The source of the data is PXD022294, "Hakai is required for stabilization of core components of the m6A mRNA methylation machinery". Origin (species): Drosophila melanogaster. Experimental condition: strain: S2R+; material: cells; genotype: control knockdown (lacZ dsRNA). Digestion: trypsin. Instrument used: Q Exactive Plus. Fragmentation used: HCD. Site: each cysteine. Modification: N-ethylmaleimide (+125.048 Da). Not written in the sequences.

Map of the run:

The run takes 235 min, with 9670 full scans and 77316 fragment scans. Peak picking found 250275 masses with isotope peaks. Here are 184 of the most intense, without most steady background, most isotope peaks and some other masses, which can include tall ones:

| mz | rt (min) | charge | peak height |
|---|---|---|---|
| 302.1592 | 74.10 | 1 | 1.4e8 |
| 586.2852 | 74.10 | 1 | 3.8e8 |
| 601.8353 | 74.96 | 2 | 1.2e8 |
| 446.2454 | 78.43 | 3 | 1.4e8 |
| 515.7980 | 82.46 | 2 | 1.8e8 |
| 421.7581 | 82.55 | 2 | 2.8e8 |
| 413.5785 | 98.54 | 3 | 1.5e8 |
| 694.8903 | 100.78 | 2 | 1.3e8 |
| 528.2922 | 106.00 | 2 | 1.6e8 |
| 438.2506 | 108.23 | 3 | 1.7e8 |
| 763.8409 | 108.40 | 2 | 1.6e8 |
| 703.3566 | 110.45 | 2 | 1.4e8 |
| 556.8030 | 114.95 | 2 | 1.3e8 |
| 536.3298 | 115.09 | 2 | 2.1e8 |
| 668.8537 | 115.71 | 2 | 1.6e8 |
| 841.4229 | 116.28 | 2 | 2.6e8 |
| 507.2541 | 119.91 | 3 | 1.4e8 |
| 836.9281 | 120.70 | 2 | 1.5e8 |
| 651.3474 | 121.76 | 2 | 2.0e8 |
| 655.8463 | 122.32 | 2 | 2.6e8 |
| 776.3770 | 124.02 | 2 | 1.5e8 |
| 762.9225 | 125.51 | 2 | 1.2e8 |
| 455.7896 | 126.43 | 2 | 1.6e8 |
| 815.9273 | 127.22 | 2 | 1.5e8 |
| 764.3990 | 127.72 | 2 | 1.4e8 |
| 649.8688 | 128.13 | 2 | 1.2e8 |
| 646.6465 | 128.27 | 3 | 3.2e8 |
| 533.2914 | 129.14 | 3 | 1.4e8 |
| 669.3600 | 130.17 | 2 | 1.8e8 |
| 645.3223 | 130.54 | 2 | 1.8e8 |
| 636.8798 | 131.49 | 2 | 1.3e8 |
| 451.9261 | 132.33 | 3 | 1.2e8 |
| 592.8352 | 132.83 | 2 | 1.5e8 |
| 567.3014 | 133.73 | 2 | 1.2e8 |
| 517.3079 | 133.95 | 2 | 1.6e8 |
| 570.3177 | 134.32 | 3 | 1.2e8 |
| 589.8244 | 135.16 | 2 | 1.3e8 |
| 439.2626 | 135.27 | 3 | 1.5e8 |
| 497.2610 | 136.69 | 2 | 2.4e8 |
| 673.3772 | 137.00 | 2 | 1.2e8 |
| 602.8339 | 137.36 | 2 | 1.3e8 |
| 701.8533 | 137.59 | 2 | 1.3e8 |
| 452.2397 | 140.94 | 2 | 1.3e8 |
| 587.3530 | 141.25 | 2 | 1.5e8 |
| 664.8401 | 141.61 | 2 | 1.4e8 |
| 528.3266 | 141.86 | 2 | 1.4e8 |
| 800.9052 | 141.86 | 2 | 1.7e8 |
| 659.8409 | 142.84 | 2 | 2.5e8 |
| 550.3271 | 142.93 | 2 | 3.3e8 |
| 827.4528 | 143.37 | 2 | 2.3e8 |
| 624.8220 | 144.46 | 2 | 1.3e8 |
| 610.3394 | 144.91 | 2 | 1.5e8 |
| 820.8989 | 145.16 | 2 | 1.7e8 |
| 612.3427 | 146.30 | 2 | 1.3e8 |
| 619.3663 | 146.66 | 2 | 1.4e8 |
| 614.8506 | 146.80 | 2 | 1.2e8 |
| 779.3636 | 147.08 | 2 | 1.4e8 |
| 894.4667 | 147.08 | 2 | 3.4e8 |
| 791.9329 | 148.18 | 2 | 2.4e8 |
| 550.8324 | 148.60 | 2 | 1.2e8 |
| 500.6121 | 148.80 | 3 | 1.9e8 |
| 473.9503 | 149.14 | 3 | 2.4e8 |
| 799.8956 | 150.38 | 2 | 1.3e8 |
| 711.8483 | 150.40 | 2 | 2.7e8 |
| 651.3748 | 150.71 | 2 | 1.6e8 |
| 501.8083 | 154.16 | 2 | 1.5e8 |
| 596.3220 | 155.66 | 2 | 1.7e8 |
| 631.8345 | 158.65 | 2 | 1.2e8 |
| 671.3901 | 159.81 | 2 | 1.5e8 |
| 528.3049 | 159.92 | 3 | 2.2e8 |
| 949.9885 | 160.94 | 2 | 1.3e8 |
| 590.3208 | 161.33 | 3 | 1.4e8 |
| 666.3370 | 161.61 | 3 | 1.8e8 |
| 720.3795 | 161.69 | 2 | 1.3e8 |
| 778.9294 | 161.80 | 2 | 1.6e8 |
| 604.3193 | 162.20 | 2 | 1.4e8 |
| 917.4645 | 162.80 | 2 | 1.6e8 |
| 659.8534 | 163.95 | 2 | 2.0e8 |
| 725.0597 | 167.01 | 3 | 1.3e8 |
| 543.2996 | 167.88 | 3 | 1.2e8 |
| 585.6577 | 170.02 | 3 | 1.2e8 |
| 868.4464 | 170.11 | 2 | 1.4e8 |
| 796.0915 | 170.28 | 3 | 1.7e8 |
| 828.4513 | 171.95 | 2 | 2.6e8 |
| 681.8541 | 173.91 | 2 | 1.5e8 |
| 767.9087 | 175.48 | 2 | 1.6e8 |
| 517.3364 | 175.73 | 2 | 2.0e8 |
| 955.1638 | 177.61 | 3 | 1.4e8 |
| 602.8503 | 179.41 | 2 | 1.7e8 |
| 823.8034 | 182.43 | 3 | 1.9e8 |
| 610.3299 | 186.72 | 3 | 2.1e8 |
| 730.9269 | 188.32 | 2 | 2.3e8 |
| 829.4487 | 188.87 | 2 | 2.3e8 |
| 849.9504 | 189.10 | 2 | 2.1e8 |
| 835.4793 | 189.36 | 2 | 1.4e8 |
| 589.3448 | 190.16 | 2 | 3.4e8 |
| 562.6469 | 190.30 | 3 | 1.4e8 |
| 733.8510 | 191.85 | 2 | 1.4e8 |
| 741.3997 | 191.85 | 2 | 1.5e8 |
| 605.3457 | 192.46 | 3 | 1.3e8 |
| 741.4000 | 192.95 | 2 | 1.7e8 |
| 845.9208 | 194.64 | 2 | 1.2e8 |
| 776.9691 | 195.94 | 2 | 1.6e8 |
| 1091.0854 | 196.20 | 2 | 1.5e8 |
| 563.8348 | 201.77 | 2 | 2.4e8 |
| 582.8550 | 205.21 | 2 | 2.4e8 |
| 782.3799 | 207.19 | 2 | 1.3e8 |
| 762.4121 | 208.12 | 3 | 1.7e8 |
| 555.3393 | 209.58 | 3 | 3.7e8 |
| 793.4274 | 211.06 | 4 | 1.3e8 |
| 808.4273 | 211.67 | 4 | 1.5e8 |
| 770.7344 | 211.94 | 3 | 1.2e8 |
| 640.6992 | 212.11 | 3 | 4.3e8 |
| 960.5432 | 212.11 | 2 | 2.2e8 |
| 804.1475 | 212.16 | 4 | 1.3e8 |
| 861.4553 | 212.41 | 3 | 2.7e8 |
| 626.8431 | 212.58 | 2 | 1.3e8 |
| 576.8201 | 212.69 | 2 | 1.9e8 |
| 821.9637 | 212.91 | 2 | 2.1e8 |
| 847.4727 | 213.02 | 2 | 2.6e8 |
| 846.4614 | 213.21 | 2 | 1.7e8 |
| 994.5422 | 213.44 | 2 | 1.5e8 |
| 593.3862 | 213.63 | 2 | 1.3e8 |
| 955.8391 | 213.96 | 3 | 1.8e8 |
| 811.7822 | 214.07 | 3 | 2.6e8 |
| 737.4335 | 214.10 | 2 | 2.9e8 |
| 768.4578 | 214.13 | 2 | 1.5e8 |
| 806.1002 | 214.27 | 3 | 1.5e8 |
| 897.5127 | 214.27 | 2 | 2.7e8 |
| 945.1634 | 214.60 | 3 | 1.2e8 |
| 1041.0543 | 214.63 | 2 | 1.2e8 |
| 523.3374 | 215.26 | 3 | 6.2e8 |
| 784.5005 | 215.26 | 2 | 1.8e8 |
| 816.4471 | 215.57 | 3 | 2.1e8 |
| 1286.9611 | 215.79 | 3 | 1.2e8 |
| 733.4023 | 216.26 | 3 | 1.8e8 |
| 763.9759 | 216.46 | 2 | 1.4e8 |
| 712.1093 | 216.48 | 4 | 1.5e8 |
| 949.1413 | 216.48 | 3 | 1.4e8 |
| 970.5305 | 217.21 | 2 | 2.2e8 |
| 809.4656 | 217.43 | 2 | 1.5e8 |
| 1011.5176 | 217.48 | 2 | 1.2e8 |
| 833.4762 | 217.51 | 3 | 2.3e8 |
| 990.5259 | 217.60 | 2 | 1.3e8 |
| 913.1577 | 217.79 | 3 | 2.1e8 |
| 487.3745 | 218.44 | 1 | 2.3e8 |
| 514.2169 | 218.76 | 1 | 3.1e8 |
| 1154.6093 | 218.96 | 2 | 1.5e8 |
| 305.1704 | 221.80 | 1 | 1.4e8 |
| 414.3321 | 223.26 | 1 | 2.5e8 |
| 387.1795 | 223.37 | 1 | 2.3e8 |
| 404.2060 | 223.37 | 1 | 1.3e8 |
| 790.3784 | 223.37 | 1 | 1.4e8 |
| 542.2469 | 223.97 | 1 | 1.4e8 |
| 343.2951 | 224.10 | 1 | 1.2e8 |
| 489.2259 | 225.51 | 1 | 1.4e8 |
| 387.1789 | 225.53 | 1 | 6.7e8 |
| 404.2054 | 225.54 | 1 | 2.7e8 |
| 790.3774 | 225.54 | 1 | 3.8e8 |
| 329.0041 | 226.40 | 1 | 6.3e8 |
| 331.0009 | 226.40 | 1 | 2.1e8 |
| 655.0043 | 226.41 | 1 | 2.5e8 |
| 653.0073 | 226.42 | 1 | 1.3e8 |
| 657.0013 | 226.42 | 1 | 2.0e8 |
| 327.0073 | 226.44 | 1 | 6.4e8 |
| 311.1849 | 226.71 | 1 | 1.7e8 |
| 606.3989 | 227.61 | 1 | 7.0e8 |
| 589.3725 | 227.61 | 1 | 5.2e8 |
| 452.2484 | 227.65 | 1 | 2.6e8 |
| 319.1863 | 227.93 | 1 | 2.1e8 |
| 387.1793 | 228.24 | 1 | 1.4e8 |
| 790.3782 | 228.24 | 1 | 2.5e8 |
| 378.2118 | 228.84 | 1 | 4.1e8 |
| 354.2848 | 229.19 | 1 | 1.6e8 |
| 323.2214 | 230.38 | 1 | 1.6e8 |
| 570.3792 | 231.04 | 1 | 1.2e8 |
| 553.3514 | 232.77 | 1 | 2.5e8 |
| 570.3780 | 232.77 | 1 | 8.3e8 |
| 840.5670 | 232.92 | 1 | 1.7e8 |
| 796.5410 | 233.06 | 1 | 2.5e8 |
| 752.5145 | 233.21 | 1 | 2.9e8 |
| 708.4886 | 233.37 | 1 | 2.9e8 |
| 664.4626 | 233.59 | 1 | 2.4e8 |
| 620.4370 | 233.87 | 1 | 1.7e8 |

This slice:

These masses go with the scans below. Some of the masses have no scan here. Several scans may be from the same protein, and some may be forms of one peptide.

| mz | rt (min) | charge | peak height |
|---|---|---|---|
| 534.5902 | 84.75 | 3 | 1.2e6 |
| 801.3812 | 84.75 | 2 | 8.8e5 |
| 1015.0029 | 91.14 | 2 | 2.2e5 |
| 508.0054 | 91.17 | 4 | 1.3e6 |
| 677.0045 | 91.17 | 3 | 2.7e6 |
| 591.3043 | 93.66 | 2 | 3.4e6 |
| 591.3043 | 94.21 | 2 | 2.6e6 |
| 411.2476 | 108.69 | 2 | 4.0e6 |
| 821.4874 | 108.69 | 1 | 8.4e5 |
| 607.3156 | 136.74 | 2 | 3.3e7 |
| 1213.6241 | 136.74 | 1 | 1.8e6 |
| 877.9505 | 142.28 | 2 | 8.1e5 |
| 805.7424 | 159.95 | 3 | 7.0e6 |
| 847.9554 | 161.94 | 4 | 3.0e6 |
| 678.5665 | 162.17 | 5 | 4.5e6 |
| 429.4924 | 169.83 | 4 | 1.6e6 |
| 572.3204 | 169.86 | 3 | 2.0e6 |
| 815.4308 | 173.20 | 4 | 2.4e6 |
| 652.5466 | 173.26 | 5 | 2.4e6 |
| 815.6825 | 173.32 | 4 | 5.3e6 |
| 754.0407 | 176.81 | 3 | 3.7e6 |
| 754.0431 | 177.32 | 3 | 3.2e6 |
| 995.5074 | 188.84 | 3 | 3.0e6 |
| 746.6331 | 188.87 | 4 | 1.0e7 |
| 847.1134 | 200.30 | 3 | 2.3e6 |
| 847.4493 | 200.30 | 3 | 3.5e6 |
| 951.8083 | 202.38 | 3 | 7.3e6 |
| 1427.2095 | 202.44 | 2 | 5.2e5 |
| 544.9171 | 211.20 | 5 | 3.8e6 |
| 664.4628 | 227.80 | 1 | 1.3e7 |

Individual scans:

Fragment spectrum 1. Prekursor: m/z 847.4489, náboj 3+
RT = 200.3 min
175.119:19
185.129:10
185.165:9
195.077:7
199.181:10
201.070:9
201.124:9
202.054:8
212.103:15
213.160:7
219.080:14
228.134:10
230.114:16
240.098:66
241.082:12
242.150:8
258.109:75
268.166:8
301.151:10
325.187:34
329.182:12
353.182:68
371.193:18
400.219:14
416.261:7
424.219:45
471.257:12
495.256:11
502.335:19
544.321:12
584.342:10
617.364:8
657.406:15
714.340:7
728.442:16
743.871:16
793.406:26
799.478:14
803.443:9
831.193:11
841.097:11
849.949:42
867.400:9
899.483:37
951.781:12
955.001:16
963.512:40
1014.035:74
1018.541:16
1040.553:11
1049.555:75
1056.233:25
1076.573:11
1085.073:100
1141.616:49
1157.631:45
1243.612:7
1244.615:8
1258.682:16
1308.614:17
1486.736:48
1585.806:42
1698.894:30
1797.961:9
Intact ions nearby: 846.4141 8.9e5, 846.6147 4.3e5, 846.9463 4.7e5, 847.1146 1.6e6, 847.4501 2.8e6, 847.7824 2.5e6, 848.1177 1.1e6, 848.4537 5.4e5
Fragment annotation: y1 (175.119), int. IA (185.129), int. VI-CO (185.165), int. VI (213.160), int. QV (228.134), a2 (230.114), b2-H2O (240.098), b2-NH3 (241.082), int. QI (242.150), b2 (258.109), int. ATQ (301.151), int. TQV (329.182), b3-H2O (353.182), b3 (371.193), int. ATQV (400.219), b4-H2O (424.219), b5-H2O (495.256), y4 (502.335), y5 (617.364), y11^2 (743.871), y12^2 (793.406), y6 (803.443), y13^2 (849.949), y14^2 (899.483), y15-NH3^2 (955.001), y15^2 (963.512), y16^2 (1014.035), y17-H2O^2 (1040.553), y17^2 (1049.555), y18^2 (1085.073), y19^2 (1141.616), y9 (1157.631), y10 (1258.682), y11 (1486.736), y12 (1585.806), y13 (1698.894), y14 (1797.961)
Suggested sequence: EQIAATQVIVCTPEKWDIITR via the M+1 peak
Assignment confidence: 0.99
Lower-ranked matches: none in contention
Protein: U5 small nuclear ribonucleoprotein 200 kDa helicase (Brr2, Q9VUV9)

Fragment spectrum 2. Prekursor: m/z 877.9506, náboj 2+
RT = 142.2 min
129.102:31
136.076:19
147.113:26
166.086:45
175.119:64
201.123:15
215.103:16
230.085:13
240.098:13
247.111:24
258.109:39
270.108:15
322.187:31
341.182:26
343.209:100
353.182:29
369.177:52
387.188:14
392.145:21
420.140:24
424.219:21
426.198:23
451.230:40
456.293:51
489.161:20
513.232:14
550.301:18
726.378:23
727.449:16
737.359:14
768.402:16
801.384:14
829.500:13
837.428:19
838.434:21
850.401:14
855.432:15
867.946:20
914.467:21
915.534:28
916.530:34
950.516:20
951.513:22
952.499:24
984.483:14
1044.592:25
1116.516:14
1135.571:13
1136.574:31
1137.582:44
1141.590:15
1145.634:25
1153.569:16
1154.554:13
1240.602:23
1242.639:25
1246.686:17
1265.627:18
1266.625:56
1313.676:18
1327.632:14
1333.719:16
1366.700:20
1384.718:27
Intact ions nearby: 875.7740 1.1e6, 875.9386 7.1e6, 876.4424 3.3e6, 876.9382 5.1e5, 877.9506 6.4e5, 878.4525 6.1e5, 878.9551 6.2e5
Fragment annotation: y1-H2O (129.102), y1 (147.113), b2-H2O (240.098), b2 (258.109), b3-H2O (353.182), b4-H2O (424.219), y6 (801.384), y7 (914.467), y9 (1141.590), y10 (1242.639), y11 (1313.676), y12-H2O (1366.700), y12 (1384.718)
Suggested sequence: EQIAATQVIVCTPEK
Assignment confidence: 0.99
Lower-ranked matches: none in contention
Protein: U5 small nuclear ribonucleoprotein 200 kDa helicase (Brr2, Q9VUV9)

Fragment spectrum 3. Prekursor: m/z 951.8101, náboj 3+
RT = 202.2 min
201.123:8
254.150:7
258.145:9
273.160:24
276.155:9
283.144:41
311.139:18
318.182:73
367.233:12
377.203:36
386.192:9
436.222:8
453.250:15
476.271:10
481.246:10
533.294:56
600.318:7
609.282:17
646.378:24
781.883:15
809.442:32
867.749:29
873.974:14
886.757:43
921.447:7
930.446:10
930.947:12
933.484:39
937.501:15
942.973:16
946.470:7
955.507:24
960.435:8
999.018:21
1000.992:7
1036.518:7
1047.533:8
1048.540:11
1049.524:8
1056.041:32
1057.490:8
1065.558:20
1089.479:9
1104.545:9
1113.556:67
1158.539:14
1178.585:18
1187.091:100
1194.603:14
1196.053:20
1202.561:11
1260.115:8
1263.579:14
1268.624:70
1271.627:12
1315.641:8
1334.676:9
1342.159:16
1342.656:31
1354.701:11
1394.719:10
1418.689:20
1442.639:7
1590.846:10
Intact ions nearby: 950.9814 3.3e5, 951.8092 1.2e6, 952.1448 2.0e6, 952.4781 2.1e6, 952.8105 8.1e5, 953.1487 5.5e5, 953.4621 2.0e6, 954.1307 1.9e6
Fragment annotation: int. SL (201.123), y2-H2O (258.145), y2 (276.155), int. FY-CO (283.144), int. FY (311.139), b3 (318.182), y3 (377.203), a4 (453.250), y4 (476.271), b4 (481.246), y5 (533.294), y6 (646.378), y7 (809.442), y15^2 (873.974), y8 (937.501), y16^2 (955.507), y17^2 (999.018), y9-NH3 (1048.540), y18^2 (1056.041), y9 (1065.558), b9-H2O (1089.479), y19^2 (1113.556), y20-NH3^2 (1178.585), y20^2 (1187.091), y10 (1194.603), y21-NH3^2 (1260.115), b10 (1263.579), y21^2 (1268.624), y22^2 (1342.159), y22^2 iso1 (1342.656), y12 (1394.719), y14 (1590.846)
Suggested sequence: GLFYFDNSYRPVSLEQQYIGVTEK
Assignment confidence: 0.99
Lower-ranked matches: none in contention
Protein: U5 small nuclear ribonucleoprotein 200 kDa helicase (Brr2, Q9VUV9)

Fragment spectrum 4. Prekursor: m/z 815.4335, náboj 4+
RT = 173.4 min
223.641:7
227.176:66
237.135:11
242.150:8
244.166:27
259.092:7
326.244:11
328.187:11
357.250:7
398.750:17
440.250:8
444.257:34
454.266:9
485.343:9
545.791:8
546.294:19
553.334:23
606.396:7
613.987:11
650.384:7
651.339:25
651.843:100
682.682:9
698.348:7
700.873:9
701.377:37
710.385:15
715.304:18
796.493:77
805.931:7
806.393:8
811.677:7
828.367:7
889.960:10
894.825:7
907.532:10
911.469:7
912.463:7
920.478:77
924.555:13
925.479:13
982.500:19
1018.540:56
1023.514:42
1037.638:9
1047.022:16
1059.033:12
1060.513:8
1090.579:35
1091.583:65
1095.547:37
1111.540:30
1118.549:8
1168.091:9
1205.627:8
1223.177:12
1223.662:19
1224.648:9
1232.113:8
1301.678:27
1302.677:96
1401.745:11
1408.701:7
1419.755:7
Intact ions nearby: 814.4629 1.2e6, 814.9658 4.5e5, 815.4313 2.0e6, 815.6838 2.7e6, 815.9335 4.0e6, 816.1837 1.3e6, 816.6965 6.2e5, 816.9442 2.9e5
Fragment annotation: int. VH (237.135), int. LQ (242.150), y2 (244.166), int. EE (259.092), y3 (357.250), y7^2 (398.750), int. PVDK (440.250), y8-NH3^2 (454.266), y4 (485.343), int. PVDKL (553.334), int. PALKPV (606.396), y16^3 (613.987), int. PVDKLP (650.384), b12-H2O^2 (651.843), b19^3 (698.348), b13-H2O^2 (701.377), b13^2 (710.385), b6 (715.304), y7 (796.493), b16^2 (889.960), y8-NH3 (907.532), y16-H2O^2 (911.469), y16^2 (920.478), y8 (924.555), b17^2 (925.479), b18^2 (982.500), y18^2 (1018.540), y9 (1037.638), b19^2 (1047.022), b10 (1095.547), b20^2 (1111.540), b21^2 (1168.091), b11-H2O (1205.627), y22^2 (1223.177), b22^2 (1232.113), b12-H2O (1302.677), b13-H2O (1401.745), b13 (1419.755)
Suggested sequence: GYEEVHVPALKPVPFDANEELQPVDKLPK
Assignment confidence: 0.99
Lower-ranked matches: none in contention
Protein: U5 small nuclear ribonucleoprotein 200 kDa helicase (Brr2, Q9VUV9)

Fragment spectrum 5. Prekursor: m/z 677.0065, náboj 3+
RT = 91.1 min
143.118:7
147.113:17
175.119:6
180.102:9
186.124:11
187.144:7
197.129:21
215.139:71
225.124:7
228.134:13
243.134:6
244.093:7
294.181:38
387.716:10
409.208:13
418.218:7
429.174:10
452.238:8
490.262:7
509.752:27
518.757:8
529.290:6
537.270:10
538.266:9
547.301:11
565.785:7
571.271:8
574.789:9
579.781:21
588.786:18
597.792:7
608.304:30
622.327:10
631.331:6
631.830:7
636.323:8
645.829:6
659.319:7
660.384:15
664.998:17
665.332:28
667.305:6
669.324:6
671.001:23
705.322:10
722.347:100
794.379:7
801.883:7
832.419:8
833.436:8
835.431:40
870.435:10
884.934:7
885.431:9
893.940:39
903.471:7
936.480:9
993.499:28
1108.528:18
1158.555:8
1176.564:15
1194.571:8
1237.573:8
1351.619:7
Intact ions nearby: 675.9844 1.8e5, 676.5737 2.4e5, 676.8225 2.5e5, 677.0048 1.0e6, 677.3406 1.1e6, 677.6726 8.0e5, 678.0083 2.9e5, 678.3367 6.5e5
Fragment annotation: y1 (147.113), int. GK (186.124), a2 (215.139), b2-H2O (225.124), int. IN (228.134), b2 (243.134), int. NE (244.093), y2 (294.181), b7-H2O^2 (387.716), y3 (409.208), y7^2 (418.218), int. NAQD (429.174), b8-H2O^2 (452.238), b9-H2O^2 (509.752), b9^2 (518.757), y4 (537.270), b10-H2O^2 (538.266), b5-H2O (547.301), b11-H2O^2 (588.786), b11^2 (597.792), y5 (608.304), b6-H2O (660.384), y12-H2O^2 (667.305), precursor-H2O^3 (671.001), y6-NH3 (705.322), y6 (722.347), y7 (835.431), y16-H2O^2 (884.934), y16-NH3^2 (885.431), y16^2 (893.940), b8-H2O (903.471), y8 (936.480), y9 (993.499), y10 (1108.528), b11-H2O (1176.564), b11 (1194.571), y11 (1237.573), y12 (1351.619)
Suggested sequence: EIGKHINEDGTINAQDFK
Assignment confidence: 0.99
Lower-ranked matches: none in contention
Protein: U5 small nuclear ribonucleoprotein 200 kDa helicase (Brr2, Q9VUV9)

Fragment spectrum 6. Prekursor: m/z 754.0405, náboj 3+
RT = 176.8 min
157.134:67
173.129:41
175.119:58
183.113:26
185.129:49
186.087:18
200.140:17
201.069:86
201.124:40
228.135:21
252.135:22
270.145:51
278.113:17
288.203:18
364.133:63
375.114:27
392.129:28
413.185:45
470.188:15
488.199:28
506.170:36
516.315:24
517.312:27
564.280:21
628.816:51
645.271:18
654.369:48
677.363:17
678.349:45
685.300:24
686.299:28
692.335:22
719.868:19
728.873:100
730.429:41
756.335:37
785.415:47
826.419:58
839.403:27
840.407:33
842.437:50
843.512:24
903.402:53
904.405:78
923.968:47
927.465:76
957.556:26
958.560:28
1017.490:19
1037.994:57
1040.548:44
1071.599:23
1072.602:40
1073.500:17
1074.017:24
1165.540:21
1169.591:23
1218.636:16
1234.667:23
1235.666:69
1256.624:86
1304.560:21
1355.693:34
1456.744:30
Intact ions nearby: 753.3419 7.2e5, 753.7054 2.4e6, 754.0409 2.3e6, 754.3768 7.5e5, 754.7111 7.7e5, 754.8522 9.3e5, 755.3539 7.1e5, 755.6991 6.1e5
Fragment annotation: a2 (157.134), int. TV-CO (173.129), y1 (175.119), int. TV-H2O (183.113), b2 (185.129), int. NL-CO (200.140), int. TV (201.124), int. NL (228.135), int. YN (278.113), int. CY-CO (364.133), int. CY (392.129), b3 (413.185), int. CYN (506.170), y4 (517.312), y11^2 (628.816), y5 (654.369), y12^2 (678.349), y17^3 (692.335), y13-H2O^2 (719.868), y13^2 (728.873), y14^2 (785.415), y7 (826.419), y15^2 (842.437), y16^2 (923.968), y8 (927.465), y17^2 (1037.994), y9 (1040.548), y10 (1169.591), y11 (1256.624), y12 (1355.693), y13 (1456.744)
Suggested sequence: LACYNLTVSELTGDHQLTR via the M+1 peak
Assignment confidence: 0.99
Lower-ranked matches: none in contention
Protein: U5 small nuclear ribonucleoprotein 200 kDa helicase (Brr2, Q9VUV9)

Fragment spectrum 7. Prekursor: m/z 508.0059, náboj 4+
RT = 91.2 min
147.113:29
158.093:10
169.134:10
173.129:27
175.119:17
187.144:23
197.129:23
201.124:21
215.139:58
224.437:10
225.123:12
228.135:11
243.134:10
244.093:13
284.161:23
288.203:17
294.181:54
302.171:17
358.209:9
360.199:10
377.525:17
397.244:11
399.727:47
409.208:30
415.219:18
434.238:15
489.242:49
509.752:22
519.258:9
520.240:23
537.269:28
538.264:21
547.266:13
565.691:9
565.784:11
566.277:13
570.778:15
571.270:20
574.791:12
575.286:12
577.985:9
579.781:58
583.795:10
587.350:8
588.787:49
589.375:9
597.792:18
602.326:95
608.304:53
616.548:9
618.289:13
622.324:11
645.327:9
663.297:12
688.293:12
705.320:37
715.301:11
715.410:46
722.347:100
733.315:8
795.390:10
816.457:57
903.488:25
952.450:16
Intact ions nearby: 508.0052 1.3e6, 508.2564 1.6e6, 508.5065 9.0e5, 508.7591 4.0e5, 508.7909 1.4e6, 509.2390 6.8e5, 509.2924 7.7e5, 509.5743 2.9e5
The same neutral mass as scan 5, at another charge and at about the same time. Recurring here: scan 5's b2, b11^2, y1, y2, y3, y4, y5 and y6.
Fragment annotation: y1 (147.113), a2 (215.139), b2-H2O (225.123), b2 (243.134), y2 (294.181), y3 (409.208), b9-H2O^2 (509.752), y4-H2O (519.258), y4-NH3 (520.240), y4 (537.269), b10-H2O^2 (538.264), b10^2 (547.266), b11-H2O^2 (588.787), b11^2 (597.792), y5 (608.304), b12-H2O^2 (645.327), y6-NH3 (705.320), y6 (722.347)
Suggested sequence: EIGKHINEDGTINAQDFK
Assignment confidence: 0.99
Lower-ranked matches: none in contention
Protein: U5 small nuclear ribonucleoprotein 200 kDa helicase (Brr2, Q9VUV9)
Probable second peptide in the scan: LSTLLENAR/2 at m/z 508.79, with y1 (175.119), b2 (201.124), b3 (302.171), y3 (360.199), y4 (489.242), y5 (602.326), y6 (715.410), y7 (816.457), y8 (903.488)

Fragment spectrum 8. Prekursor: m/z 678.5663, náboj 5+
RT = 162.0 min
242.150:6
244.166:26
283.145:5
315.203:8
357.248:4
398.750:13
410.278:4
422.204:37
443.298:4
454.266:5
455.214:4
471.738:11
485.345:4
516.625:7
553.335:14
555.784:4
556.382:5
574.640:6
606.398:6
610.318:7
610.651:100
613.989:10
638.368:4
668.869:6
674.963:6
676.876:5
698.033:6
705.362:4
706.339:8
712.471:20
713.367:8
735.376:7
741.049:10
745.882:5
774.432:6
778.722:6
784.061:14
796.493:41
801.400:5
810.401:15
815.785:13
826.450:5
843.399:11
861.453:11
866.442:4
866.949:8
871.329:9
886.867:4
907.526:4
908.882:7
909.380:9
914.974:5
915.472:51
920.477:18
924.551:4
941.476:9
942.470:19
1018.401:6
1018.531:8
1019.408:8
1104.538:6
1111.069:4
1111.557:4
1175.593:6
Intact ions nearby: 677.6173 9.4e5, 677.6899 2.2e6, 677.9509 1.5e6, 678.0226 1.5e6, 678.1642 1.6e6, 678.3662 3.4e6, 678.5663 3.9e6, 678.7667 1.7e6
Fragment annotation: int. LQ (242.150), y2 (244.166), y3 (357.248), y7^2 (398.750), int. PALK (410.278), b7^2 (422.204), y8-NH3^2 (454.266), b8^2 (471.738), y4 (485.345), b14^3 (516.625), int. PVDKL (553.335), b10^2 (555.784), int. PALKPV (606.398), y16^3 (613.989), b19^3 (698.033), b6 (706.339), b20^3 (741.049), b14^2 (774.432), b21^3 (784.061), y7 (796.493), y22^3 (815.785), b7 (843.399), y8-NH3 (907.526), y16^2 (920.477), y8 (924.551), b8 (942.470), y18^2 (1018.531), b20^2 (1111.069), b21^2 (1175.593)
Suggested sequence: KGYEEVHVPALKPVPFDANEELQPVDKLPK via the M+2 peak
Assignment confidence: 0.90
Lower-ranked matches: none in contention
Protein: U5 small nuclear ribonucleoprotein 200 kDa helicase (Brr2, Q9VUV9)

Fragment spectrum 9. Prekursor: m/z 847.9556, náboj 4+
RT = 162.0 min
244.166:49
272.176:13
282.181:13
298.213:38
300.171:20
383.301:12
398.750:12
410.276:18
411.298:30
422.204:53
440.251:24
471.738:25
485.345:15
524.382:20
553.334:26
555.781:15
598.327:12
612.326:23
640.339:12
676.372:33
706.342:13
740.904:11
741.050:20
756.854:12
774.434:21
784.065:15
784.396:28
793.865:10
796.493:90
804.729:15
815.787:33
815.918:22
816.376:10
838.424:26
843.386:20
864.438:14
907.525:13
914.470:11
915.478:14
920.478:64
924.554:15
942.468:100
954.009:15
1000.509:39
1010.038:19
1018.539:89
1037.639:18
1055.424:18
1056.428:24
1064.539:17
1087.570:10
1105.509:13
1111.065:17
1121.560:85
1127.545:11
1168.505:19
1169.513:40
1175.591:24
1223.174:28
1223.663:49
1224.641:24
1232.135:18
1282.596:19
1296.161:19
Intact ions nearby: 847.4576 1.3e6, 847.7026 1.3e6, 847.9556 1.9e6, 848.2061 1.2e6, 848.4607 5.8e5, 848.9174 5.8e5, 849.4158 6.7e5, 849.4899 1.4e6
Fragment annotation: y2 (244.166), int. PAL (282.181), y7^2 (398.750), int. PALK (410.276), b7^2 (422.204), int. PVDK (440.251), b8^2 (471.738), y4 (485.345), int. PVDKL (553.334), b10^2 (555.781), b11^2 (612.326), b12^2 (676.372), b6 (706.342), y13^2 (740.904), b20^3 (741.050), b14^2 (774.434), b21^3 (784.065), b21^3 iso1 (784.396), y7 (796.493), y22^3 (815.787), b23^3 (864.438), y8-NH3 (907.525), a8 (914.470), a8 iso1 (915.478), y16^2 (920.478), y8 (924.554), b8 (942.468), b17^2 (954.009), y18^2 (1018.539), y9 (1037.639), b20^2 (1111.065), b21^2 (1175.591), y22^2 (1223.174), b22^2 (1232.135), b23^2 (1296.161)
Suggested sequence: KGYEEVHVPALKPVPFDANEELQPVDKLPK via the M+2 peak
Assignment confidence: 0.90
Lower-ranked matches: none in contention
Protein: U5 small nuclear ribonucleoprotein 200 kDa helicase (Brr2, Q9VUV9)

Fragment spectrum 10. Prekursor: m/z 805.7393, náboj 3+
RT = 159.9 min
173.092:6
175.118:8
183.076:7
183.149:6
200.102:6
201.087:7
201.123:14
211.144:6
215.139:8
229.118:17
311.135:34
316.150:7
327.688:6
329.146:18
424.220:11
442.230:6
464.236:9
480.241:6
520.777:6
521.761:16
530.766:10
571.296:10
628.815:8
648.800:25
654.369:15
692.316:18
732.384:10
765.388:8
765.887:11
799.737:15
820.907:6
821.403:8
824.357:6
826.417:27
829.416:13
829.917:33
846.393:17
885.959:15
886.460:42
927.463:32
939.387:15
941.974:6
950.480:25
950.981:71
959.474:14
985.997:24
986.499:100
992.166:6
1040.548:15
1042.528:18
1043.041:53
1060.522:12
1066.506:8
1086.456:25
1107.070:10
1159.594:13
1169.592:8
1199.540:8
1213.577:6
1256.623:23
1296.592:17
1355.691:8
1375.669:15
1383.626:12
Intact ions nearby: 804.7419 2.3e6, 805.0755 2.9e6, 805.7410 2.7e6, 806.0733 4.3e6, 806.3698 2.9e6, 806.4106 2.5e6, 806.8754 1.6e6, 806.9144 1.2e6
Fragment annotation: y1 (175.118), y5^2 (327.688), y8^2 (464.236), b7^2 (480.241), y9^2 (520.777), b8-H2O^2 (521.761), b8^2 (530.766), b9-H2O^2 (571.296), y11^2 (628.815), y5 (654.369), precursor-H2O^3 (799.737), y7 (826.417), b6 (846.393), y8 (927.463), b7 (959.474), y9 (1040.548), b8 (1060.522), b9 (1159.594), y10 (1169.592), y11 (1256.623), y12 (1355.691), b11 (1375.669)
Suggested sequence: RLACYNLTVSELTGDHQLTR
Assignment confidence: 0.99
Lower-ranked matches: none in contention
Protein: U5 small nuclear ribonucleoprotein 200 kDa helicase (Brr2, Q9VUV9)
Probable second peptide in the scan: VESPLFDCSQYAK/2 at m/z 806.37, with b2 (229.118), b3 (316.150), y6 (824.357), y7 (939.387), y8 (1086.456), y9 (1199.540), y10 (1296.592), y11 (1383.626)

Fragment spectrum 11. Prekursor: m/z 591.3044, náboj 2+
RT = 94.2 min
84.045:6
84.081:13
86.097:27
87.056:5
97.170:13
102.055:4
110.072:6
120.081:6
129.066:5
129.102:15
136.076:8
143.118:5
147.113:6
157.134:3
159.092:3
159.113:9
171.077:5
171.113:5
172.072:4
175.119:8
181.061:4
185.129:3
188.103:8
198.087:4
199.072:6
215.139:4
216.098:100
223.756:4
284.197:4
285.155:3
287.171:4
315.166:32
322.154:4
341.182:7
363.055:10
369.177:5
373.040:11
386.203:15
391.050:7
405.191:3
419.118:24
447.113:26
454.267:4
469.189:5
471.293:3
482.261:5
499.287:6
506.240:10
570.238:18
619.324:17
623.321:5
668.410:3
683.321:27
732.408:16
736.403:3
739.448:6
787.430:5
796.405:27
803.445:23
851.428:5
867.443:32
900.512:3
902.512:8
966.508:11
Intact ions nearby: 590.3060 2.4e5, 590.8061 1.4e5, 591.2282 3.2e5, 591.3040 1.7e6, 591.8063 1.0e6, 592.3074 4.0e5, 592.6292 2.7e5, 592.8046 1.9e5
Fragment annotation: imm(L/I) (86.097), imm(N) (87.056), int. VA-CO (143.118), int. AL-CO (157.134), int. VA (171.113), y1 (175.119), int. AL (185.129), a2 (188.103), b2-H2O (198.087), b2-NH3 (199.072), int. LT (215.139), b2 (216.098), int. VAL (284.197), int. NVA (285.155), a3 (287.171), b3 (315.166), y2 (322.154), b4-NH3 (369.177), b4 (386.203), y3-CH4SO (405.191), y3 (469.189), a5 (471.293), b5-NH3 (482.261), b5 (499.287), y4-CH4SO (506.240), y4 (570.238), y5-CH4SO (619.324), y5 (683.321), y6-CH4SO (732.408), y6 (796.405), y7-CH4SO (803.445), y7 (867.443), y8-CH4SO (902.512), y8 (966.508)
Suggested sequence: TNVALLTM(ox)M(ox)R
Assignment confidence: 0.99
Lower-ranked matches: none in contention
Protein: U5 small nuclear ribonucleoprotein 200 kDa helicase (Brr2, Q9VUV9)

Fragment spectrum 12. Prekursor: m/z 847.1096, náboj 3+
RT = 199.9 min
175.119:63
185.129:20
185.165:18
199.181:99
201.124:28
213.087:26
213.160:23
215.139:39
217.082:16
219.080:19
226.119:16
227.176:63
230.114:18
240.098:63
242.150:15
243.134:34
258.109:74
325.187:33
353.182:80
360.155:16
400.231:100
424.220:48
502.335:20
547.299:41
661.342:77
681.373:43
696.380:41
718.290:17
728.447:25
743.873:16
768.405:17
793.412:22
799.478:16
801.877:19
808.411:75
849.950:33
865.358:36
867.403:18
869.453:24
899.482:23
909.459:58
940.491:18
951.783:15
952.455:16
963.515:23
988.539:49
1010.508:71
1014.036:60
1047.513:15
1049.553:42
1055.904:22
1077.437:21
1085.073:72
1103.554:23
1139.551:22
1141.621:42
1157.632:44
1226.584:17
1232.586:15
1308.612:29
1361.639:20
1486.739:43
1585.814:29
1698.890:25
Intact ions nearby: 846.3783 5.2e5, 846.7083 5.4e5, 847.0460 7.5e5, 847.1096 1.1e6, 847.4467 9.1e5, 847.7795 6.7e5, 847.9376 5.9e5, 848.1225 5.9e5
Compared with scan 2, this peptide measures about 784.42 Da heavier. Shared peaks include that scan's b2. Shifted by that mass: that scan's y6 to 1585.814 (y12 here), y7 to 1698.890 (y13 here).
Fragment annotation: y1 (175.119), int. IA (185.129), int. VI-CO (185.165), int. II-CO (199.181), int. VI (213.160), int. IT (215.139), int. II (227.176), a2 (230.114), b2-H2O (240.098), int. QI (242.150), b2 (258.109), b3-H2O (353.182), b4-H2O (424.220), y4 (502.335), y11^2 (743.873), y12^2 (793.412), y13^2 (849.950), y14^2 (899.482), y15^2 (963.515), y16^2 (1014.036), y17^2 (1049.553), y18^2 (1085.073), y19^2 (1141.621), y9 (1157.632), y11 (1486.739), y12 (1585.814), y13 (1698.890)
Suggested sequence: EQIAATQVIVCTPEKWDIITR
Assignment confidence: 0.99
Lower-ranked matches: none in contention
Protein: U5 small nuclear ribonucleoprotein 200 kDa helicase (Brr2, Q9VUV9)

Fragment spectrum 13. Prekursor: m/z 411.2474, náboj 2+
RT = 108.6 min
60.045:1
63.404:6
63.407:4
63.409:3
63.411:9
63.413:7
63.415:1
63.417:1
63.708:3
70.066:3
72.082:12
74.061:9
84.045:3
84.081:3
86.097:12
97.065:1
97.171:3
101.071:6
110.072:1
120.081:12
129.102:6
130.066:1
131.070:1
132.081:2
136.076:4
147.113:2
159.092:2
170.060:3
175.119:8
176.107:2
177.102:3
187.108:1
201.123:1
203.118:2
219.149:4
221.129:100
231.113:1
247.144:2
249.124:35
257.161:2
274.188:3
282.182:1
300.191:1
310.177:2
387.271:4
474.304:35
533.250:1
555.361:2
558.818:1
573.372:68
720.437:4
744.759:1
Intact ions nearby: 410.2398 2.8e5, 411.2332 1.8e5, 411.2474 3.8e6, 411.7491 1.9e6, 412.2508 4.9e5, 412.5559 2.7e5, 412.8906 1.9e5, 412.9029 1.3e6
Fragment annotation: imm(S) (60.045), imm(V) (72.082), a1 (74.061), imm(L/I) (86.097), imm(F) (120.081), y1 (175.119), int. VS (187.108), int. SL (201.123), int. FV-CO (219.149), a2 (221.129), b2-H2O (231.113), int. FV (247.144), b2 (249.124), y2-NH3 (257.161), y2 (274.188), int. VSL-H2O (282.182), int. VSL (300.191), y3 (387.271), y4 (474.304), y5-H2O (555.361), y5 (573.372), y6 (720.437)
Suggested sequence: TFVSLVR
Assignment confidence: 0.99
Lower-ranked matches: none in contention
Protein: U5 small nuclear ribonucleoprotein 200 kDa helicase (Brr2, Q9VUV9)

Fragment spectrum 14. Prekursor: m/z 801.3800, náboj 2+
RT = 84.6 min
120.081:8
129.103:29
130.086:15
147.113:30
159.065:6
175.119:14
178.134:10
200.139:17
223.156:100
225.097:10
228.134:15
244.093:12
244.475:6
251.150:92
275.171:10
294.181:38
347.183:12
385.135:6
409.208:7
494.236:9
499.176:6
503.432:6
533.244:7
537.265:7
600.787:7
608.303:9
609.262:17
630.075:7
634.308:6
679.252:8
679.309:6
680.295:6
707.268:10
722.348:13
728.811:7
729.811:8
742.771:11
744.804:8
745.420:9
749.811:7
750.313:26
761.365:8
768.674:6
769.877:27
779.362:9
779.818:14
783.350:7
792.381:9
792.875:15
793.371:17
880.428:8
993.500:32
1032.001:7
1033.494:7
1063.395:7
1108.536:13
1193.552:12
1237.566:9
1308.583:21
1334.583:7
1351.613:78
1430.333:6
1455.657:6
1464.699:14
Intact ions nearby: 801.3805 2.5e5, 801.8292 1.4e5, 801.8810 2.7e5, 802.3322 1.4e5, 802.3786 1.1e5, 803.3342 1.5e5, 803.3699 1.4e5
Compared with scan 7, the neutral mass is about 427.25 Da lighter. Recurring here: scan 7's y1, y2, y3, y4, y5 and y6.
Fragment annotation: imm(F) (120.081), y1-H2O (129.103), y1-NH3 (130.086), y1 (147.113), int. IN-CO (200.139), a2 (223.156), int. IN (228.134), int. NE (244.093), b2 (251.150), y2 (294.181), b3-H2O (347.183), y3 (409.208), b4 (494.236), y4 (537.265), y5 (608.303), b5 (609.262), y6 (722.348), b7-NH3 (750.313), precursor-H2O^2 (792.381), precursor-NH3^2 (792.875), precursor-NH3^2 iso1 (793.371), y9 (993.500), y10 (1108.536), b11 (1193.552), y11 (1237.566), b12 (1308.583), y12-NH3 (1334.583), y12 (1351.613), b13 (1455.657), y13 (1464.699)
Suggested sequence: HINEDGTINAQDFK
Assignment confidence: 0.99
Lower-ranked matches: none in contention
Protein: U5 small nuclear ribonucleoprotein 200 kDa helicase (Brr2, Q9VUV9)

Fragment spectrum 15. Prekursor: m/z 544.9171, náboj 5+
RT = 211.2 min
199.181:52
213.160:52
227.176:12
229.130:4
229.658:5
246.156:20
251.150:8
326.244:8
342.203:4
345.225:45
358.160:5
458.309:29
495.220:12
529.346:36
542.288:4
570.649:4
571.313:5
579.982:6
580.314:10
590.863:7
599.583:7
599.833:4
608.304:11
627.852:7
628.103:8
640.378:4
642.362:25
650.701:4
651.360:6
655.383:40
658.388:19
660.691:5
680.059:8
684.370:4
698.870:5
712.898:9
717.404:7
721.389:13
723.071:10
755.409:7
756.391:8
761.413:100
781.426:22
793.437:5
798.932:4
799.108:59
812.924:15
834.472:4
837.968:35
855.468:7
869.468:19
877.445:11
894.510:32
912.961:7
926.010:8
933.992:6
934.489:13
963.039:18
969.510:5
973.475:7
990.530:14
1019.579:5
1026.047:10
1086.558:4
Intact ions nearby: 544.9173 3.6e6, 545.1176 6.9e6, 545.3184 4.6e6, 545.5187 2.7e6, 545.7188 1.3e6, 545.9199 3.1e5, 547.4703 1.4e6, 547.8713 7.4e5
Fragment annotation: int. II-CO (199.181), b2 (213.160), int. II (227.176), y2-NH3 (229.130), y4^2 (229.658), y2 (246.156), int. IH (251.150), b3 (326.244), int. IID (342.203), y3 (345.225), int. IDE (358.160), y4 (458.309), int. DEIH (495.220), y5 (529.346), y11^2 (590.863), y6-H2O (640.378), y17^3 (642.362), b17^3 (650.701), y12^2 (655.383), y6 (658.388), y18^3 (680.059), y13^2 (712.898), y19^3 (723.071), y20^3 (761.413), y14^2 (781.426), y21^3 (799.108), y15^2 (837.968), y16^2 (894.510), b16^2 (926.010), y17^2 (963.039), y18^2 (1019.579)
Suggested sequence: LVIIDEIHLLHDERGPVLEALVAR
Assignment confidence: 0.99
Lower-ranked matches: none in contention
Protein: U5 small nuclear ribonucleoprotein 200 kDa helicase (Brr2, Q9VUV9)

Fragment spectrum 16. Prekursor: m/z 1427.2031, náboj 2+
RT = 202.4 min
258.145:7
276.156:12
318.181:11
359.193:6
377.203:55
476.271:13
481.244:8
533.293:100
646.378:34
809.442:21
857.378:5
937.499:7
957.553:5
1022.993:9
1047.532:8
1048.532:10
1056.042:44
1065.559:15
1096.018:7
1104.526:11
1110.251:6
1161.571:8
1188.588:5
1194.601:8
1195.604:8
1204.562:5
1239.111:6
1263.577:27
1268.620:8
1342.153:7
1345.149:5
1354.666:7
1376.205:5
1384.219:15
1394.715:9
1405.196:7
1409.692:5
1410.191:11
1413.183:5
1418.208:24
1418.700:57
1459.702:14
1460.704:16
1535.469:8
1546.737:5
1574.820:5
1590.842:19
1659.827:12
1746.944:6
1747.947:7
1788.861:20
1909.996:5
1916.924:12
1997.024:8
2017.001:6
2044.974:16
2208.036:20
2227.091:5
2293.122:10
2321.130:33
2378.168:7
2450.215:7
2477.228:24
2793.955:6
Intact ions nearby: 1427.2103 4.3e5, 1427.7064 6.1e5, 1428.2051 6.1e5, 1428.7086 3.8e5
Same neutral mass as scan 3, in a different charge state and at about the same time. Recurring here: that scan's y8, y9, y10, y12, y14, y18^2, y21^2 and y22^2.
Fragment annotation: y2-H2O (258.145), y2 (276.156), b3 (318.181), y3-H2O (359.193), y3 (377.203), y4 (476.271), b4 (481.244), y5 (533.293), y6 (646.378), y7 (809.442), b7 (857.378), y8 (937.499), b17^2 (1022.993), y9-NH3 (1048.532), y18^2 (1056.042), y9 (1065.559), b18-NH3^2 (1096.018), b18^2 (1104.526), y10 (1194.601), y10 iso1 (1195.604), b21^2 (1239.111), b10 (1263.577), y21^2 (1268.620), y22^2 (1342.153), b23-H2O^2 (1345.149), y12 (1394.715), precursor-H2O^2 (1418.208), precursor-NH3^2 (1418.700), b12 (1459.702), b12 iso1 (1460.704), b13 (1546.737), y14 (1590.842), b14 (1659.827), y15 (1746.944), y15 iso1 (1747.947), b15 (1788.861), y16 (1909.996), b16 (1916.924), y17 (1997.024), b17 (2044.974), b18 (2208.036), a19 (2293.122), b19 (2321.130), b20 (2378.168), b21 (2477.228)
Suggested sequence: GLFYFDNSYRPVSLEQQYIGVTEK
Assignment confidence: 0.99
Lower-ranked matches: none in contention
Protein: U5 small nuclear ribonucleoprotein 200 kDa helicase (Brr2, Q9VUV9)

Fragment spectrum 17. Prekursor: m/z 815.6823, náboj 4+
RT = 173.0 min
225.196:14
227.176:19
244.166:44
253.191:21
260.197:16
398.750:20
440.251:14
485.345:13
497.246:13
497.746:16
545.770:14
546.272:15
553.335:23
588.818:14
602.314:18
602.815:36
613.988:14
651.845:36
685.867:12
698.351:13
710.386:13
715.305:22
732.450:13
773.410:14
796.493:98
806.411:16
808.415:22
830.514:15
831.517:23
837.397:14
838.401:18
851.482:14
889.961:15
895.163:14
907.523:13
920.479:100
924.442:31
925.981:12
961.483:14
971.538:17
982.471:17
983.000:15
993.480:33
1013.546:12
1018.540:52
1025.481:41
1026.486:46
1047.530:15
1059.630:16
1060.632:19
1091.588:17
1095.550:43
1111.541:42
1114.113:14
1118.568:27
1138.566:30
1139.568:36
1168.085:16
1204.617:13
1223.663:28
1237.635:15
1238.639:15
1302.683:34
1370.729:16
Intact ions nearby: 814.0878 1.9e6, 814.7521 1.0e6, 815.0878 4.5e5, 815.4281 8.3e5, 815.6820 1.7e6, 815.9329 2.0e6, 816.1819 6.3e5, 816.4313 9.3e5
Fragment annotation: y2 (244.166), y7^2 (398.750), int. PVDK (440.251), y4 (485.345), int. PVDKL (553.335), y16^3 (613.988), b12-H2O^2 (651.845), b19^3 (698.351), b13^2 (710.386), b6 (715.305), y7 (796.493), b16^2 (889.961), y8-NH3 (907.523), y16^2 (920.479), b9 (982.471), y27^3 (1013.546), y18^2 (1018.540), b10 (1095.550), b20^2 (1111.541), b21^2 (1168.085), b12-H2O (1302.683)
Suggested sequence: GYEEVHVPALKPVPFDANEELQPVDKLPK via the M+1 peak
Assignment confidence: 0.90
Lower-ranked matches: none in contention
Protein: U5 small nuclear ribonucleoprotein 200 kDa helicase (Brr2, Q9VUV9)

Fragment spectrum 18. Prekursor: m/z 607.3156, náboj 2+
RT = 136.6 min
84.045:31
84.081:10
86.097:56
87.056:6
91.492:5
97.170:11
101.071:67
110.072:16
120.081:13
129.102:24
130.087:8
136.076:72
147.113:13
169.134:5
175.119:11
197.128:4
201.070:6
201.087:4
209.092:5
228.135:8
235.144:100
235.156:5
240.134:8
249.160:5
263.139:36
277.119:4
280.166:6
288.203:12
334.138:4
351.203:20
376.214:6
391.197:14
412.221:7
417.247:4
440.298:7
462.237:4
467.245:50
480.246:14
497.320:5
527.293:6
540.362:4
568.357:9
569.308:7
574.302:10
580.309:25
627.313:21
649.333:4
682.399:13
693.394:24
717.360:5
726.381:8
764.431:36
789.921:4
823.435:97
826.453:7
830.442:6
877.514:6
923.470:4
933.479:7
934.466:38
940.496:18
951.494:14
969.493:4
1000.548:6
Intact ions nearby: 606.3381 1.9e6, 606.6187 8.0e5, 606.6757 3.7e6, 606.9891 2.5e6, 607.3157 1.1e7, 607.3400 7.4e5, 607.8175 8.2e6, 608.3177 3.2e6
Fragment annotation: imm(E-H2O) (84.045), imm(K-NH3) (84.081), imm(Q) (101.071), imm(F) (120.081), y1-H2O (129.102), y1-NH3 (130.087), imm(Y) (136.076), y1 (147.113), int. PV-CO (169.134), int. PV (197.128), int. VQ (228.135), a2 (235.144), b2 (263.139), int. FE (277.119), int. FEG (334.138), y3 (351.203), b3 (391.197), y7^2 (412.221), y4-H2O (462.237), y8-H2O^2 (467.245), y4 (480.246), b5-H2O (569.308), y5 (627.313), b6-NH3 (717.360), y6 (726.381), y7 (823.435), y8-H2O (933.479), y8-NH3 (934.466), y8 (951.494)
Suggested sequence: YVQPVFEGFK
Assignment confidence: 0.99
Lower-ranked matches: none in contention
Protein: U5 small nuclear ribonucleoprotein 200 kDa helicase (Brr2, Q9VUV9)
Probable second peptide in the scan: RIAVGANSGNLAIYELR/3 at m/z 606.34, with y1 (175.119), y2 (288.203), y3 (417.247), b4 (440.298), b5 (497.320), b6 (568.357), y4 (580.309), b7 (682.399), y5 (693.394), y6 (764.431), b9 (826.453), y7 (877.514), b10 (940.496)

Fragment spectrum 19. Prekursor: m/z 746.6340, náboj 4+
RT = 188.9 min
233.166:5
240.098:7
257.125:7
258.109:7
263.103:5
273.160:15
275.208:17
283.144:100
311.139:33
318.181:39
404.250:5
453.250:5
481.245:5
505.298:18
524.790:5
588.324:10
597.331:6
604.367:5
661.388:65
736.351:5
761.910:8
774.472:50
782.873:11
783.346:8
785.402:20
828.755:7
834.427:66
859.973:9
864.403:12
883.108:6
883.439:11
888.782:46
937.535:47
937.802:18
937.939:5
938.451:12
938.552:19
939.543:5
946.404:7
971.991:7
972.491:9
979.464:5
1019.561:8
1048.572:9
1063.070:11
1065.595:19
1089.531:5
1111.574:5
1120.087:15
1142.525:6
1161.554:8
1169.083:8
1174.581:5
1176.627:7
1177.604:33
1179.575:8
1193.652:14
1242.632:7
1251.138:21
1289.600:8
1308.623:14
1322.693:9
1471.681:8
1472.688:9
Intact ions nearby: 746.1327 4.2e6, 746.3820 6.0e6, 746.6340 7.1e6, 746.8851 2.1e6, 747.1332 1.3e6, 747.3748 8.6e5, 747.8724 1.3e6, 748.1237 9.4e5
Fragment annotation: int. EQ-H2O (240.098), int. QQ (257.125), int. EQ (258.109), int. FD (263.103), y2 (275.208), int. FY-CO (283.144), int. FY (311.139), b3 (318.181), y3 (404.250), a4 (453.250), b4 (481.245), y4 (505.298), y9-NH3^2 (524.790), y10-H2O^2 (588.324), y10^2 (597.331), y5 (604.367), y6 (661.388), y13^2 (761.910), y7 (774.472), y20^3 (785.402), y21^3 (834.427), y15^2 (859.973), y22^3 (888.782), y8 (937.535), y23^3 (937.802), y17^2 (1019.561), y9-NH3 (1048.572), y18^2 (1063.070), y9 (1065.595), y19-NH3^2 (1111.574), y19^2 (1120.087), y20-NH3^2 (1169.083), y10-NH3 (1176.627), y20^2 (1177.604), y10 (1193.652), y21-NH3^2 (1242.632), y21^2 (1251.138), y11 (1322.693)
Suggested sequence: GLFYFDNSYRPVSLEQQYIGVTEKK via the M+2 peak
Assignment confidence: 0.99
Lower-ranked matches: none in contention
Protein: U5 small nuclear ribonucleoprotein 200 kDa helicase (Brr2, Q9VUV9)

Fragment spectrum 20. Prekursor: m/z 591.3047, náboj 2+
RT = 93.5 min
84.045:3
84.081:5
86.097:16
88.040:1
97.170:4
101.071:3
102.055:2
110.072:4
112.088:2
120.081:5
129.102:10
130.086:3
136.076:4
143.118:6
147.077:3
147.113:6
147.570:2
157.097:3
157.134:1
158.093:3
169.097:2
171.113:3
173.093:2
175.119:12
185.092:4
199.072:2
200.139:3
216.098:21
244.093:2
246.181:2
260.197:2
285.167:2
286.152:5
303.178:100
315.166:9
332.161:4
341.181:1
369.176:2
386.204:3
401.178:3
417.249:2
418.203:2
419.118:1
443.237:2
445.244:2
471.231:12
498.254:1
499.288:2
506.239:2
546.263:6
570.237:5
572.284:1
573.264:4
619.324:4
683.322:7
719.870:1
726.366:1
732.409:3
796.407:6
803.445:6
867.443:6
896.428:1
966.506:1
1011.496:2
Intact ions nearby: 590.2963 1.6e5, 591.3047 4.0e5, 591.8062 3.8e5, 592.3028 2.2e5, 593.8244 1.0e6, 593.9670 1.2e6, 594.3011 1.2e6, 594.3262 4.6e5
Same precursor as scan 11. Shared peaks include that scan's b4, b5, y1, y4, y5, y6, y7 and y8.
Fragment annotation: imm(L/I) (86.097), imm(R-NH3) (112.088), y1-NH3 (158.093), y1 (175.119), b2-NH3 (199.072), b2 (216.098), b3 (315.166), b4-NH3 (369.176), b4 (386.204), b5 (499.288), y4-CH4SO (506.239), y4 (570.237), y5-CH4SO (619.324), y5 (683.322), y6-CH4SO (732.409), y6 (796.407), y7-CH4SO (803.445), y7 (867.443), y8 (966.506)
Suggested sequence: TNVALLTM(ox)M(ox)R
Assignment confidence: 0.99
Lower-ranked matches: none in contention
Protein: U5 small nuclear ribonucleoprotein 200 kDa helicase (Brr2, Q9VUV9)

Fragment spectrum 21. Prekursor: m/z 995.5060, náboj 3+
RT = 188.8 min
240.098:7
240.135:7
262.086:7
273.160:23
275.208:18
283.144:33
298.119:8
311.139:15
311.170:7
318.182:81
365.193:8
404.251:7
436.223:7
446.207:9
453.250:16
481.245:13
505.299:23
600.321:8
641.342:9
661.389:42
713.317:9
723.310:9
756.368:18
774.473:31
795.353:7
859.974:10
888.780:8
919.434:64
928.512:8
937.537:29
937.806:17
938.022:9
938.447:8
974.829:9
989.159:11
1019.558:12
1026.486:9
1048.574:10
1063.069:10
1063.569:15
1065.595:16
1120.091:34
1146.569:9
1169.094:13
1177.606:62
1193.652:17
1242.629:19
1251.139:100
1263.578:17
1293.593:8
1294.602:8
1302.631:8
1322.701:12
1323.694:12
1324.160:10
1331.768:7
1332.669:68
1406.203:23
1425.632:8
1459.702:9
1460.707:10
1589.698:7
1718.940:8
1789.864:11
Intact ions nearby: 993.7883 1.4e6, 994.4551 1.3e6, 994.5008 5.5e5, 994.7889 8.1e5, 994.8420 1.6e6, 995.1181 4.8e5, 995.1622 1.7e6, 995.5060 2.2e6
Fragment annotation: y2 (275.208), int. FY-CO (283.144), int. FY (311.139), b3 (318.182), y3 (404.251), a4 (453.250), b4 (481.245), y4 (505.299), y6 (661.389), y7 (774.473), y15^2 (859.974), y22^3 (888.780), y8 (937.537), y23^3 (937.806), y16^2 (938.022), y17^2 (1019.558), y9-NH3 (1048.574), y18^2 (1063.069), y18^2 iso1 (1063.569), y9 (1065.595), y19^2 (1120.091), y20-NH3^2 (1169.094), y20^2 (1177.606), y10 (1193.652), y21-NH3^2 (1242.629), y21^2 (1251.139), b10 (1263.578), y11 (1322.701), y11 iso1 (1323.694), y22-NH3^2 (1324.160), y22^2 (1332.669), y23^2 (1406.203), b12 (1459.702), b12 iso1 (1460.707), y15 (1718.940)
Suggested sequence: GLFYFDNSYRPVSLEQQYIGVTEKK via the M+3 peak
Assignment confidence: 0.99
Lower-ranked matches: none in contention
Protein: U5 small nuclear ribonucleoprotein 200 kDa helicase (Brr2, Q9VUV9)

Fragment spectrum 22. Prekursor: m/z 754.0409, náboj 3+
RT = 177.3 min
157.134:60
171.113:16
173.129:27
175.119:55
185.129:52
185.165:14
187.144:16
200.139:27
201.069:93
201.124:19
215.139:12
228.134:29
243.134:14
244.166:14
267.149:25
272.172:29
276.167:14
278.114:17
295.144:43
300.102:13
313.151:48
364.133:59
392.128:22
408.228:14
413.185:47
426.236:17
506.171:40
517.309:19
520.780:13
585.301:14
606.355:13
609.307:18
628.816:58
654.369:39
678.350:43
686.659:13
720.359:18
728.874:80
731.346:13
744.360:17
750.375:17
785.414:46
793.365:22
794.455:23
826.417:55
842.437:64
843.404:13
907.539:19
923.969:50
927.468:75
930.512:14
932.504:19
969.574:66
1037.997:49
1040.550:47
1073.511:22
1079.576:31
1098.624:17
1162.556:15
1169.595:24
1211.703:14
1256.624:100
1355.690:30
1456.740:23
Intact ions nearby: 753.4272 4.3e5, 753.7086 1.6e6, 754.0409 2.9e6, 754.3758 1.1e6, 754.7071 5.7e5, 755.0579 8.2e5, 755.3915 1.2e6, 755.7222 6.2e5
Fragment annotation: a2 (157.134), int. TV-CO (173.129), y1 (175.119), b2 (185.129), int. LT-CO (187.144), int. NL-CO (200.139), int. TV (201.124), int. LT (215.139), int. NL (228.134), int. EL (243.134), y2 (276.167), int. YN (278.114), int. AC (300.102), int. CY-CO (364.133), int. CY (392.128), b3 (413.185), int. CYN (506.171), y4 (517.309), y9^2 (520.780), y10^2 (585.301), y11^2 (628.816), y5 (654.369), y12^2 (678.350), y13-NH3^2 (720.359), y13^2 (728.874), y14^2 (785.414), y7 (826.417), y15^2 (842.437), y16^2 (923.969), y8 (927.468), y17^2 (1037.997), y9 (1040.550), y18^2 (1073.511), y10 (1169.595), y11 (1256.624), y12 (1355.690), y13 (1456.740)
Suggested sequence: LACYNLTVSELTGDHQLTR via the M+1 peak
Assignment confidence: 0.99
Lower-ranked matches: none in contention
Protein: U5 small nuclear ribonucleoprotein 200 kDa helicase (Brr2, Q9VUV9)

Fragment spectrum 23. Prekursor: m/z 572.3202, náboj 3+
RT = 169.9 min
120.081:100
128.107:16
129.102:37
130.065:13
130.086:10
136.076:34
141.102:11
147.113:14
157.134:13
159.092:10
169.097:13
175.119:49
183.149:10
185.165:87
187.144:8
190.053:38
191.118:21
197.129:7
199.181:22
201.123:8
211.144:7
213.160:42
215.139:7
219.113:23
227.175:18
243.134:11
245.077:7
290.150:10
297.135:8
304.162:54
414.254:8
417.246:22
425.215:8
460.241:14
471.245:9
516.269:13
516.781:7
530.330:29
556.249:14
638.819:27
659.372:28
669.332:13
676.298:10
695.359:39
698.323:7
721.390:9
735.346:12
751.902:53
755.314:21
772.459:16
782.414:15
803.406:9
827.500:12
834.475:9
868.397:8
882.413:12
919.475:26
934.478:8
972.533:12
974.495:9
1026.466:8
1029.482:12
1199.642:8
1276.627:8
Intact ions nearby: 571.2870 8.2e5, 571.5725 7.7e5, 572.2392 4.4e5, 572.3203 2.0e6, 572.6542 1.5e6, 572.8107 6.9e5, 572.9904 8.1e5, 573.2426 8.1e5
Compared with scan 15, the neutral mass is about 1005.61 Da lighter. Shared peaks include scan 15's b2. Shifted by that mass, divided by the ion's charge: scan 15's y17^2 to 460.241 (y7^2 here), y18^2 to 516.781 (y8^2 here).
Fragment annotation: y1 (175.119), a2 (185.165), b2 (213.160), y2 (304.162), y7^2 (460.241), int. IIDE (471.245), y8^2 (516.781), y4 (556.249), y10^2 (638.819), y5 (669.332), y11^2 (695.359), y12^2 (751.902), y6 (782.414), y7 (919.475), y10 (1276.627)
Suggested sequence: LVIIDEIHLLHDER
Assignment confidence: 0.99
Lower-ranked matches: none in contention
Protein: U5 small nuclear ribonucleoprotein 200 kDa helicase (Brr2, Q9VUV9)

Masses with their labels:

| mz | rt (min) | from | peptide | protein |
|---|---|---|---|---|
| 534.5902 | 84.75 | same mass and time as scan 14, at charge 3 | HINEDGTINAQDFK | Brr2 |
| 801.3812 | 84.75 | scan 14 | HINEDGTINAQDFK | Brr2 |
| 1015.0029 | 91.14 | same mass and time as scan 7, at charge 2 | EIGKHINEDGTINAQDFK | Brr2 |
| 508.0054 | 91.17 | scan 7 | EIGKHINEDGTINAQDFK | Brr2 |
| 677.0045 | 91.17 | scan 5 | EIGKHINEDGTINAQDFK | Brr2 |
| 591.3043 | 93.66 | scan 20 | TNVALLTM(ox)M(ox)R | Brr2 |
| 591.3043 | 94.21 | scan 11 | TNVALLTM(ox)M(ox)R | Brr2 |
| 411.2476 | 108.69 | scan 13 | TFVSLVR | Brr2 |
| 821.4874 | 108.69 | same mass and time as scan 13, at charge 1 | TFVSLVR | Brr2 |
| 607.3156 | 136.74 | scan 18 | YVQPVFEGFK | Brr2 |
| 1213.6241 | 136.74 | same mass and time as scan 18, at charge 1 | YVQPVFEGFK | Brr2 |
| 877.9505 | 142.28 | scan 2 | EQIAATQVIVCTPEK | Brr2 |
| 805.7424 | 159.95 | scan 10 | RLACYNLTVSELTGDHQLTR | Brr2 |
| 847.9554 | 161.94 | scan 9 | KGYEEVHVPALKPVPFDANEELQPVDKLPK via the M+2 peak | Brr2 |
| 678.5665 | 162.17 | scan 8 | KGYEEVHVPALKPVPFDANEELQPVDKLPK via the M+2 peak | Brr2 |
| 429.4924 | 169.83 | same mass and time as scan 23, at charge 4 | LVIIDEIHLLHDER | Brr2 |
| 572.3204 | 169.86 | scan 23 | LVIIDEIHLLHDER | Brr2 |
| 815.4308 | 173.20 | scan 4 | GYEEVHVPALKPVPFDANEELQPVDKLPK | Brr2 |
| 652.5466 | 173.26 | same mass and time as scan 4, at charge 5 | GYEEVHVPALKPVPFDANEELQPVDKLPK | Brr2 |
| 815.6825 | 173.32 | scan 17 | GYEEVHVPALKPVPFDANEELQPVDKLPK via the M+1 peak | Brr2 |
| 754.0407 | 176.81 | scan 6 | LACYNLTVSELTGDHQLTR via the M+1 peak | Brr2 |
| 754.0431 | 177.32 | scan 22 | LACYNLTVSELTGDHQLTR via the M+1 peak | Brr2 |
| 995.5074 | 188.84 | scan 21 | GLFYFDNSYRPVSLEQQYIGVTEKK via the M+3 peak | Brr2 |
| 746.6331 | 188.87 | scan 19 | GLFYFDNSYRPVSLEQQYIGVTEKK via the M+2 peak | Brr2 |
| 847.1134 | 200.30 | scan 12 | EQIAATQVIVCTPEKWDIITR | Brr2 |
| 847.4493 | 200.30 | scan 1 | EQIAATQVIVCTPEKWDIITR via the M+1 peak | Brr2 |
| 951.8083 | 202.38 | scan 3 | GLFYFDNSYRPVSLEQQYIGVTEK | Brr2 |
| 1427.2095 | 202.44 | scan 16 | GLFYFDNSYRPVSLEQQYIGVTEK | Brr2 |
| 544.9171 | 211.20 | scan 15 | LVIIDEIHLLHDERGPVLEALVAR | Brr2 |
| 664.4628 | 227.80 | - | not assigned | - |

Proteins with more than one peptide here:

- Scans 1, 2, 3, 4, 5, 6, 7, 8, 9, 10, 11, 12, 13, 14, 15, 16, 17, 18, 19, 20, 21, 22 and 23: 15 peptides of U5 small nuclear ribonucleoprotein 200 kDa helicase (Brr2, Q9VUV9). These scans cover residues 440-479, 510-537, 558-598, 604-634 and 672-696 of its 2142 residues.